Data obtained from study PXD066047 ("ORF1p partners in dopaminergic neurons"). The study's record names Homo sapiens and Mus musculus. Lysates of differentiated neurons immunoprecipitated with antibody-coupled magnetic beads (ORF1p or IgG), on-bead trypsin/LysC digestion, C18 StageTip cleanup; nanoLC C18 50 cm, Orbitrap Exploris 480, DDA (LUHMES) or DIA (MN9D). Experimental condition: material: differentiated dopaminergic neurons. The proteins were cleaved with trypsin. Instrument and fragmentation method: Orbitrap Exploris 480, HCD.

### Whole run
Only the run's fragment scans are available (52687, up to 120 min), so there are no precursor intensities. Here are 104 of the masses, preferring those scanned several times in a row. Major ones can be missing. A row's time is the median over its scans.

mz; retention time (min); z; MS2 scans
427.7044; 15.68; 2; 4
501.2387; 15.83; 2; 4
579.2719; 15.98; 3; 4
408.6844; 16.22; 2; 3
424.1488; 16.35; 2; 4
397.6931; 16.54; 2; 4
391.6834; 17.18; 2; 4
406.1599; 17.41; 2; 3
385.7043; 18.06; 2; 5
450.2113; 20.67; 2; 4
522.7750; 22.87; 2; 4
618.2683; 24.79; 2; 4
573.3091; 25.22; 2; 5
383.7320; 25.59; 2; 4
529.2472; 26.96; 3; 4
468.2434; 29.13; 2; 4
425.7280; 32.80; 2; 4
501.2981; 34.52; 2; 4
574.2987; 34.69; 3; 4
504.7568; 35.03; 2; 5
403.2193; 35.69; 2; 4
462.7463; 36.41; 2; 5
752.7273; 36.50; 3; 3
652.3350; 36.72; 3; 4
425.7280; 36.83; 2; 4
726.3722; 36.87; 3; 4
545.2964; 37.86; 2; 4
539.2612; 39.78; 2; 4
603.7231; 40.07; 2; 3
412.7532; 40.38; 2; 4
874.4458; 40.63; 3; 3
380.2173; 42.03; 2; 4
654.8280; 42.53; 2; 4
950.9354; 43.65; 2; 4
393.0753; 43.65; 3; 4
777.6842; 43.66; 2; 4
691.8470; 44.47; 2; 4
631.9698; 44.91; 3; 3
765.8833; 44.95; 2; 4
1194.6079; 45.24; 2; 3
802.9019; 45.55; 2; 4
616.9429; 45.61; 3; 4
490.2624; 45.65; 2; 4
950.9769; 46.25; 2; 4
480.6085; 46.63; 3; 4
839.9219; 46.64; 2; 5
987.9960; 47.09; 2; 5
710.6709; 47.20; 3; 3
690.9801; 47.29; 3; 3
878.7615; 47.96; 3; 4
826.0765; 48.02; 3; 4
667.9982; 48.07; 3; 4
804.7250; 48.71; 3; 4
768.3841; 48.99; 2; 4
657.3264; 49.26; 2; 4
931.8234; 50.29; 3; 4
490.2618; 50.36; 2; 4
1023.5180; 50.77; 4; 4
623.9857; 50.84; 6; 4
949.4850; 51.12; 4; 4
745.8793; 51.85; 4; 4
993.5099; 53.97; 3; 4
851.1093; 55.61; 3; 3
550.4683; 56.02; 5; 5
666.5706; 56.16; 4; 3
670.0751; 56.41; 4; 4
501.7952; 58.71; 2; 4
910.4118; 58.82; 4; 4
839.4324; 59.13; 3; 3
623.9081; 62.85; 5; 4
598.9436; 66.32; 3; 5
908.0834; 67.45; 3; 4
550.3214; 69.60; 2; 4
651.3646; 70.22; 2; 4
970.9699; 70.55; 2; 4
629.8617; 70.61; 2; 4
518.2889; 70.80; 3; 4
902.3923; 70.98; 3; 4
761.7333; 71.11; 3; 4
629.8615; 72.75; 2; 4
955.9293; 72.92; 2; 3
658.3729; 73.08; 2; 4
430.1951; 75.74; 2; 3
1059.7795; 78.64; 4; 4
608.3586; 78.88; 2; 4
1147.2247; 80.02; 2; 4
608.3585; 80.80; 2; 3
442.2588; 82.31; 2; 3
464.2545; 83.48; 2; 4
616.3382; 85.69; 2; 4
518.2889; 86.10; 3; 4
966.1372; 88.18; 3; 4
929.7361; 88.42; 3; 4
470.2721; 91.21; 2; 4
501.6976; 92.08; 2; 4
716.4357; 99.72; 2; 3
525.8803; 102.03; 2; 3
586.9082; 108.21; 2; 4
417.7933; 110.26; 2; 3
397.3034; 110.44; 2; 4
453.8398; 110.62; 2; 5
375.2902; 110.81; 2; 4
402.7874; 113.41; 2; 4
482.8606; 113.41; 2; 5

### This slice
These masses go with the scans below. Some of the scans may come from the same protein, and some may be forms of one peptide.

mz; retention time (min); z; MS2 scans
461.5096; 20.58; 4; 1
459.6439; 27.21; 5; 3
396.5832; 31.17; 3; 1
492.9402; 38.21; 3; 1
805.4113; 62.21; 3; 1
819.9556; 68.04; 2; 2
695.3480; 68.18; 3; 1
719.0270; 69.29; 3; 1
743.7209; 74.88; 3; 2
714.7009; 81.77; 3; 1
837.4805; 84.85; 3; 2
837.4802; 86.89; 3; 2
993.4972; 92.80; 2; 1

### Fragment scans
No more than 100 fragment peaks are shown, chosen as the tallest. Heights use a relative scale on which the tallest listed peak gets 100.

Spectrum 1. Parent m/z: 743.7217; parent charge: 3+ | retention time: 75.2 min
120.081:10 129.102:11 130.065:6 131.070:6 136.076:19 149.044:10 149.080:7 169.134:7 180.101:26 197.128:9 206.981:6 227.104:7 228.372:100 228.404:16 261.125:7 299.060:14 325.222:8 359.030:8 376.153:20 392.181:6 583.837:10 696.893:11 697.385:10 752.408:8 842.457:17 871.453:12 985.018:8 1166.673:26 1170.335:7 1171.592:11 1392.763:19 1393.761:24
First choice: IM[Oxidation]DLYGQPEPVKPFLFYR
Probability: 90%
Not ruled out: none in contention
Protein: Interleukin-36 gamma (IL36G, Q9NZH8)
Peak identities: 1166.673 y9; 1393.761 y11+i; 376.153 b3; 1392.763 y11; 136.076 imm. Y; 842.457 y6; 696.893 y11^2; 583.837 y9^2; 120.081 imm. F; 197.128 b2-CH4SO; 752.408 y12-NH3^2; 325.222 internal-PVK; 985.018 y16^2; 261.125 b2; 392.181 internal-DLY

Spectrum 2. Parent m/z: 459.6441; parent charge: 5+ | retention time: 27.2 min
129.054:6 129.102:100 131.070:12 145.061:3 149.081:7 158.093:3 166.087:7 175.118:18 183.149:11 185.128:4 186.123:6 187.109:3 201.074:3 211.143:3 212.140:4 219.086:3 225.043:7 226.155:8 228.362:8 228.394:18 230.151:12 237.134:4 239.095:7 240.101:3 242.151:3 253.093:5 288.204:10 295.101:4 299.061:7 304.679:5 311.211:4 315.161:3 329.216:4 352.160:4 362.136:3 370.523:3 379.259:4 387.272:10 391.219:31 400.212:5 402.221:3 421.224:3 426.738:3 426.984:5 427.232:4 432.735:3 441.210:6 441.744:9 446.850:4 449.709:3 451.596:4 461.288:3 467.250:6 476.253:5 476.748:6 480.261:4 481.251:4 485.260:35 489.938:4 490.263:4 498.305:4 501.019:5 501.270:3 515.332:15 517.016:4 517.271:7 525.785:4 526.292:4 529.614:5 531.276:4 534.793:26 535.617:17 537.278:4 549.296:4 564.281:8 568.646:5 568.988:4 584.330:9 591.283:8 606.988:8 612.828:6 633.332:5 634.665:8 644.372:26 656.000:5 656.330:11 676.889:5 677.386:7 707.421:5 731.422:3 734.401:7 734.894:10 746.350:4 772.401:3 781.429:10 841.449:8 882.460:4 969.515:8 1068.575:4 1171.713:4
First choice: TKVM[Oxidation]DVHDGKVVSTHEQVLR
Probability: 99%
Not ruled out: none in contention
Protein: Keratin, type I cytoskeletal 14 (KRT14, P02533) (or a close relative), a common contaminant
Peak identities: 485.260 y8^2; 391.219 y6^2; 534.793 y9^2; 644.372 y5; 175.118 y1; 535.617 y14^3; 515.332 y4; 230.151 b2; 656.330 y17^3+i; 288.204 y2; 387.272 y3; 781.429 y6; 441.744 y7^2; 584.330 y10^2; 969.515 y8; 564.281 b10^2; 606.988 y16^3; 591.283 b5; 734.401 y13^2; 677.386 y12^2+i; 186.123 internal-GK; 476.748 y8-NH3^2; 568.646 y15^3; 656.000 y17^3; 253.093 internal-HD; 676.889 y12^2; 476.253 b4; 526.292 y9-H2O^2+i; 311.211 b3-H2O; 525.785 y9-H2O^2; 329.216 b3; 212.140 b2-H2O; 451.596 y12^3; 1068.575 y9; 237.134 internal-VH; 352.160 internal-DVH; 489.938 y13^3; 498.305 y4-NH3; 362.136 internal-VM[Oxidation]D; 158.093 y1-NH3; 187.109 internal-VS; 432.735 y7-H2O^2

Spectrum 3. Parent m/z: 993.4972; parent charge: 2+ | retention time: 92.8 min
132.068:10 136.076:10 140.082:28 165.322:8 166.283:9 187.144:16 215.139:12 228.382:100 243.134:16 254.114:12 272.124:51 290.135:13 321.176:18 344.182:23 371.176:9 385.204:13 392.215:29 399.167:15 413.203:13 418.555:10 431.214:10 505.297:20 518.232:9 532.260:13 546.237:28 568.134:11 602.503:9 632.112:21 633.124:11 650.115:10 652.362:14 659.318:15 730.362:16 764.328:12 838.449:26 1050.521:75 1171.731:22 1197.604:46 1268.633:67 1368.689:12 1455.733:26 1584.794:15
First choice: TSTLESVAFPDWFIASSK
Probability: 99%
Not ruled out: none in contention
Protein: Interleukin-36 gamma (IL36G, Q9NZH8)
Peak identities: 1050.521 y9; 1268.633 y11; 272.124 b3-H2O; 1197.604 y10; 392.215 y4; 546.237 internal-FPDW; 838.449 y7; 344.182 internal-TLE; 505.297 y5; 321.176 y3; 187.144 internal-TL-CO; 243.134 internal-LE; 399.167 internal-PDW; 659.318 internal-PDWFI; 652.362 y6; 290.135 b3; 385.204 b4-H2O; 532.260 b5; 215.139 internal-TL; 431.214 internal-STLE

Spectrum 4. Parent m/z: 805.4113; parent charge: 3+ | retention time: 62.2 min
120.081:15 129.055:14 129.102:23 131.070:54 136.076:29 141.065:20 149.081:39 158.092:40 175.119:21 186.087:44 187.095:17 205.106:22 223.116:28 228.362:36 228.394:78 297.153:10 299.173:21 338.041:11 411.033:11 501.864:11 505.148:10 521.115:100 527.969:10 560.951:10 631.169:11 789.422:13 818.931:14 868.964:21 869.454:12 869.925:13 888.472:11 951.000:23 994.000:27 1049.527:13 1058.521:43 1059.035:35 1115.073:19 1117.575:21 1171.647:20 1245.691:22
First choice: NALESYTYNIKQTVEDEKLR
Probability: 90%
Not ruled out: none in contention
Protein: Heat shock-related 70 kDa protein 2 (HSPA2, P54652)
Peak identities: 186.087 b2; 1058.521 y17^2; 158.092 a2; 136.076 imm. Y; 994.000 y16^2; 1245.691 y10; 175.119 y1; 1117.575 y9; 299.173 b3; 868.964 y14^2; 1115.073 y18^2; 1049.527 y17-H2O^2; 789.422 y6; 888.472 y7

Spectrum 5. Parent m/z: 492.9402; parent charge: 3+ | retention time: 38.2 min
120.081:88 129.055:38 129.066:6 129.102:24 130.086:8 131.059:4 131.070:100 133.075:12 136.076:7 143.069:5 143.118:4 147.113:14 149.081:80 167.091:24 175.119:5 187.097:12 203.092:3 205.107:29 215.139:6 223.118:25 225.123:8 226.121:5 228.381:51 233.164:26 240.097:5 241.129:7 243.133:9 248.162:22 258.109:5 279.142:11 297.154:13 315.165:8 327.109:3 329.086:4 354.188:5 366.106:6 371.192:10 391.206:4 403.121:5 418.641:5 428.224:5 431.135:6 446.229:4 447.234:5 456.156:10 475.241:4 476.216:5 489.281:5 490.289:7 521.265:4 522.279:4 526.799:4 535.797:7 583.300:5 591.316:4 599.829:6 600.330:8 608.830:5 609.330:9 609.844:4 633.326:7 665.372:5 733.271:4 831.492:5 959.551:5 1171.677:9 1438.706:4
First choice: FLEQQNKVLETK
Probability: 95%
Not ruled out: none in contention
Protein: Keratin, type II cytoskeletal 6A (KRT6A, P02538) (or a close relative), a common contaminant
Peak identities: 120.081 imm. F; 233.164 a2; 129.102 y1-H2O; 248.162 y2; 147.113 y1; 371.192 internal-LEQ; 130.086 y1-NH3; 600.330 y10-H2O^2+i; 535.797 y9-NH3^2; 490.289 y4; 599.829 y10-H2O^2; 831.492 y7; 608.830 y10^2; 959.551 y8; 665.372 y11^2

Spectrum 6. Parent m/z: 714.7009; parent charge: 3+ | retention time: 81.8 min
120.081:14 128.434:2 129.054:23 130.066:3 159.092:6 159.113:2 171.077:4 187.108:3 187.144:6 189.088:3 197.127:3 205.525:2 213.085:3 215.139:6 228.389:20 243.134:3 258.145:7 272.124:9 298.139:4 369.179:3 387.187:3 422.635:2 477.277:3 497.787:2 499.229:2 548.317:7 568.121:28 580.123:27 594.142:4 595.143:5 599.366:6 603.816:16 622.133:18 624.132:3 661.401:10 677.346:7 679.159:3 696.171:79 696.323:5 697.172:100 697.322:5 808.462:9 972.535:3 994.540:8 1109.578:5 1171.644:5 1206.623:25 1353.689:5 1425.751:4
Relative to scan 3, the neutral mass is about 156.10 Da heavier. Shifted by that mass: that scan's y3 to 477.277 (y4 here), y4 to 548.317 (y5 here), y5 to 661.401 (y6 here), y6 to 808.462 (y7 here), y7 to 994.540 (y8 here).
First choice: TSTLESVAFPDWFIASSKR
Probability: 99%
Not ruled out: none in contention
Protein: Interleukin-36 gamma (IL36G, Q9NZH8)
Peak identities: 1206.623 y10; 603.816 y10^2; 120.081 imm. F; 661.401 y6; 272.124 b3-H2O; 808.462 y7; 994.540 y8; 258.145 internal-SVA; 548.317 y5; 677.346 y11^2; 159.092 imm. W; 1109.578 y9; 1353.689 y11; 171.077 b2-H2O; 387.187 internal-ESVA; 477.277 y4; 189.088 b2

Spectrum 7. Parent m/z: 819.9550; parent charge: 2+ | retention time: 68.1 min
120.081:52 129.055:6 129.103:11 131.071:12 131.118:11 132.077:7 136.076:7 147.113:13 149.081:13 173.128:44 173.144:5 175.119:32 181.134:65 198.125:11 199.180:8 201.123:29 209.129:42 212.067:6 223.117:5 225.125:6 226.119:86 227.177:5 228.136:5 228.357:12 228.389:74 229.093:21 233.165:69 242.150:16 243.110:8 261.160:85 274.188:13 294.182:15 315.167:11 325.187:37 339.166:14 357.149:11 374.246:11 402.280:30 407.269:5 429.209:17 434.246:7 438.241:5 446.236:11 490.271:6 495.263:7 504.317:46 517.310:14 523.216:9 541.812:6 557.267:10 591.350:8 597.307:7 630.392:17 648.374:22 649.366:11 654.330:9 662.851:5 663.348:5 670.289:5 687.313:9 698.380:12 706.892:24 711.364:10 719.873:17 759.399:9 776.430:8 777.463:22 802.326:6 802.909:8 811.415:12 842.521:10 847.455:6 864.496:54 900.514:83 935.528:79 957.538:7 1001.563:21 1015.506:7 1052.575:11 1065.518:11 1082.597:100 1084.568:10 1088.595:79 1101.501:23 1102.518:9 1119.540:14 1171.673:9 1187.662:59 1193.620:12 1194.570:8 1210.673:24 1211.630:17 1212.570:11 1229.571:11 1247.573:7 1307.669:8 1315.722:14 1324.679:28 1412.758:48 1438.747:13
First choice: SLNNKFASFIDKVR
Probability: 99%
Not ruled out: none in contention
Protein: Keratin, type II cytoskeletal 8 (Krt8, P11679, Mus musculus) (or a close relative)
Peak identities: 1082.597 y9; 935.528 y8; 864.496 y7; 120.081 imm. F; 173.128 a2; 175.119 y1; 402.280 y3; 201.123 b2; 777.463 y6; 429.209 b4; 630.392 y5; 517.310 y4; 274.188 y2; 315.167 b3; 776.430 y13^2; 847.455 y7-NH3

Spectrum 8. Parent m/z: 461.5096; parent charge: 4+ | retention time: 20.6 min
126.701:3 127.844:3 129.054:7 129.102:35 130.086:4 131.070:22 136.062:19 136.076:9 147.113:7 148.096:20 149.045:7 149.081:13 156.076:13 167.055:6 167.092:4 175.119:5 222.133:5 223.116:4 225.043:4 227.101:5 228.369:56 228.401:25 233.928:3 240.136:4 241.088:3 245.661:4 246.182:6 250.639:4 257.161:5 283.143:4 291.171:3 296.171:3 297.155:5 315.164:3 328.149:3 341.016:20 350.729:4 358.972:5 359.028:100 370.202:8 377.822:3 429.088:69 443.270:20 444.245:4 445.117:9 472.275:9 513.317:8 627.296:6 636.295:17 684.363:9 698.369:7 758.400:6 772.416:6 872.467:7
First choice: KESVEKAAKPTTTPEVK
Probability: 85%
Not ruled out: another sequence or form 15%
Protein: Microtubule-associated protein 1B (MAP1B, P46821)
Peak identities: 129.102 y1-H2O; 472.275 y4; 684.363 b6-NH3; 147.113 y1; 872.467 y8; 772.416 b7; 758.400 y7-NH3; 246.182 y2; 130.086 y1-NH3; 240.136 b2-H2O; 444.245 b4; 328.149 b3-NH3

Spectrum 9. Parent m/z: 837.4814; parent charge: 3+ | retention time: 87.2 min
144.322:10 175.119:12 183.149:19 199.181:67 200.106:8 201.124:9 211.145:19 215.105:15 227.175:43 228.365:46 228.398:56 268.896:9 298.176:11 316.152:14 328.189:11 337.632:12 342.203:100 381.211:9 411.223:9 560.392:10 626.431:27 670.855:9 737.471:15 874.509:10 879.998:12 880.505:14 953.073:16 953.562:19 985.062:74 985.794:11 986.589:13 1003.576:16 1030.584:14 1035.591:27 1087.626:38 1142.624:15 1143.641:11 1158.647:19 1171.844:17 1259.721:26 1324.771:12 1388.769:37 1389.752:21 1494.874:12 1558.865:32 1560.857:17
First choice: LLDVTPLSLGIETAGGVM[Oxidation]TPLIKR
Probability: 99%
Not ruled out: none in contention
Protein: Heat shock-related 70 kDa protein 2 (HSPA2, P54652)
Peak identities: 342.203 b3; 985.062 y19^2; 199.181 a2; 227.175 b2; 1087.626 y10; 1388.769 y13; 1558.865 y15; 1035.591 y20^2; 626.431 y5; 1259.721 y12; 211.145 internal-PL; 183.149 internal-PL-CO; 1158.647 y11; 215.105 internal-DV; 1142.624 y22^2; 880.505 y17^2+i; 316.152 internal-DVT; 1494.874 y15-CH4SO; 879.998 y17^2; 175.119 y1; 298.176 internal-VTP; 328.189 internal-LDV; 874.509 y7; 201.124 internal-VT

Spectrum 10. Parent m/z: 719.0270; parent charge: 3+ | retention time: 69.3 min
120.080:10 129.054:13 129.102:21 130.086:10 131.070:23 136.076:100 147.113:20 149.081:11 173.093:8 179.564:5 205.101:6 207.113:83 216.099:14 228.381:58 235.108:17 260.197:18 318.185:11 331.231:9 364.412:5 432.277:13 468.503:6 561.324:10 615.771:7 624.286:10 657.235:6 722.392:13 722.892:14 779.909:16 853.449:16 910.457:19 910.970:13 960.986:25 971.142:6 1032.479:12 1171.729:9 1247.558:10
First choice: AYTNFDAERDALNIETAIK
Probability: 99%
Not ruled out: none in contention
Protein: Annexin A2 (ANXA2, P07355) (or a close relative)
Peak identities: 136.076 imm. Y; 207.113 a2; 960.986 y17^2; 129.102 y1-H2O; 147.113 y1; 910.457 y16^2; 260.197 y2; 235.108 b2; 853.449 y15^2; 779.909 y14^2; 722.892 y13^2+i; 216.099 internal-TN; 722.392 y13^2; 432.277 y4; 561.324 y5; 120.080 imm. F; 130.086 y1-NH3; 331.231 y3; 173.093 internal-TA

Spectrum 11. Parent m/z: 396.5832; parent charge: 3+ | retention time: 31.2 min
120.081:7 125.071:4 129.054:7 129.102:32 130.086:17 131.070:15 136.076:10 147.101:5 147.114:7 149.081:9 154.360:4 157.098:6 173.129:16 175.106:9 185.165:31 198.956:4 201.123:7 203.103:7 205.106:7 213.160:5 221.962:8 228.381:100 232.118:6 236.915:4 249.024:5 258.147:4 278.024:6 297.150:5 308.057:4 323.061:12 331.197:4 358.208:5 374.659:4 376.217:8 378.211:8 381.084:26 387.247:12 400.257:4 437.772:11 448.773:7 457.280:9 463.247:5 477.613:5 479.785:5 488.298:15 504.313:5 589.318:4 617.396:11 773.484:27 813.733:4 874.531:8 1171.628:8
First choice: LVTTGVLKQTK
Probability: 99%
Not ruled out: none in contention
Protein: Histone H1.0 (H1-0, P07305)
Peak identities: 129.102 y1-H2O; 185.165 a2; 773.484 y7; 130.086 y1-NH3; 488.298 y9^2; 387.247 y7^2; 617.396 y5; 437.772 y8^2; 874.531 y8; 376.217 y3; 147.114 y1; 213.160 b2; 504.313 y4; 479.785 y9-NH3^2; 358.208 y3-H2O; 258.147 internal-TGV

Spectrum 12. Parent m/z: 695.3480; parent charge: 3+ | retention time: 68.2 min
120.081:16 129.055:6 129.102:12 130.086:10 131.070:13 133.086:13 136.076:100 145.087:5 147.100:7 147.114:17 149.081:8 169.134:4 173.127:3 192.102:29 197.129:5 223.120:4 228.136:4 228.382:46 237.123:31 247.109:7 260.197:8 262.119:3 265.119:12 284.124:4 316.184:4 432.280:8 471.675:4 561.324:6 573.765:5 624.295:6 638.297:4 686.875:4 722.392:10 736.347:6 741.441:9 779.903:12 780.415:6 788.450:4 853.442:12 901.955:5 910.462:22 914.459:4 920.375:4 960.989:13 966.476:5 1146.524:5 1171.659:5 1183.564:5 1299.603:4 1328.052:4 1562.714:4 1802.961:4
Compared with scan 10, this peptide measures about 71.04 Da lighter. Shared peaks include scan 10's y2, y4, y5, y13^2, y14^2, y15^2, y16^2 and y17^2.
First choice: YTNFDAERDALNIETAIK
Probability: 99%
Not ruled out: none in contention
Protein: Annexin A2 (ANXA2, P07355) (or a close relative)
Peak identities: 136.076 imm. Y; 237.123 a2; 910.462 y16^2; 147.114 y1; 120.081 imm. F; 960.989 y17^2; 853.442 y15^2; 129.102 y1-H2O; 265.119 b2; 779.903 y14^2; 130.086 y1-NH3; 722.392 y13^2; 260.197 y2; 432.280 y4; 247.109 b2-H2O; 561.324 y5; 901.955 y16-NH3^2; 228.136 internal-LN; 788.450 y7; 686.875 y12^2; 262.119 internal-NF

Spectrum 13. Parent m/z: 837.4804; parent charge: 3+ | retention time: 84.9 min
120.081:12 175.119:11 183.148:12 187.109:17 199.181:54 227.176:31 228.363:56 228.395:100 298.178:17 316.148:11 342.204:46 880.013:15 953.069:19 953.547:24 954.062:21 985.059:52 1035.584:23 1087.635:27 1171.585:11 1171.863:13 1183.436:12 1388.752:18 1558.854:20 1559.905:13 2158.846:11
Same precursor as scan 9, but 2 min earlier. Shared peaks include scan 9's b2, b3, y1, y10, y13, y15, y19^2 and y20^2.
First choice: LLDVTPLSLGIETAGGVM[Oxidation]TPLIKR
Probability: 90%
Not ruled out: none in contention
Protein: Heat shock-related 70 kDa protein 2 (HSPA2, P54652)
Peak identities: 199.181 a2; 985.059 y19^2; 342.204 b3; 227.176 b2; 1087.635 y10; 1035.584 y20^2; 1558.854 y15; 953.069 y19-CH4SO^2; 1388.752 y13; 298.178 internal-VTP; 316.148 internal-DVT; 175.119 y1

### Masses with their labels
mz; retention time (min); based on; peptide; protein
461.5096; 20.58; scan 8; KESVEKAAKPTTTPEVK; MAP1B
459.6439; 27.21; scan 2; TKVM[Oxidation]DVHDGKVVSTHEQVLR; KRT14 (or a close relative), a contaminant
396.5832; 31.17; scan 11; LVTTGVLKQTK; H1-0
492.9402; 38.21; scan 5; FLEQQNKVLETK; KRT6A (or a close relative), a contaminant
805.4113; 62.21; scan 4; NALESYTYNIKQTVEDEKLR; HSPA2
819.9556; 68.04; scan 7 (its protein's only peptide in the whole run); SLNNKFASFIDKVR; Krt8 (or a close relative) (rests on one peptide)
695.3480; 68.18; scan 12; YTNFDAERDALNIETAIK; ANXA2 (or a close relative)
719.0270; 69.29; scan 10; AYTNFDAERDALNIETAIK; ANXA2 (or a close relative)
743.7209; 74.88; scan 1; IM[Oxidation]DLYGQPEPVKPFLFYR; IL36G
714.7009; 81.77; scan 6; TSTLESVAFPDWFIASSKR; IL36G
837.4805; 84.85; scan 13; LLDVTPLSLGIETAGGVM[Oxidation]TPLIKR; HSPA2
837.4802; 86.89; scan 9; LLDVTPLSLGIETAGGVM[Oxidation]TPLIKR; HSPA2
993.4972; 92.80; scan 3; TSTLESVAFPDWFIASSK; IL36G

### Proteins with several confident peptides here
- Scans 1, 3 and 6: 3 peptides of Interleukin-36 gamma (IL36G, Q9NZH8). These scans cover residues 104-121 and 127-145 of its 169 residues.
- Scans 4, 9 and 13: 2 peptides of Heat shock-related 70 kDa protein 2 (HSPA2, P54652). These scans cover residues 396-419 and 543-562 of its 639 residues.
- Scans 10 and 12: 2 peptides of Annexin A2 (ANXA2, P07355). These scans cover residues 29-47 of its 339 residues. Each could also come from a close relative.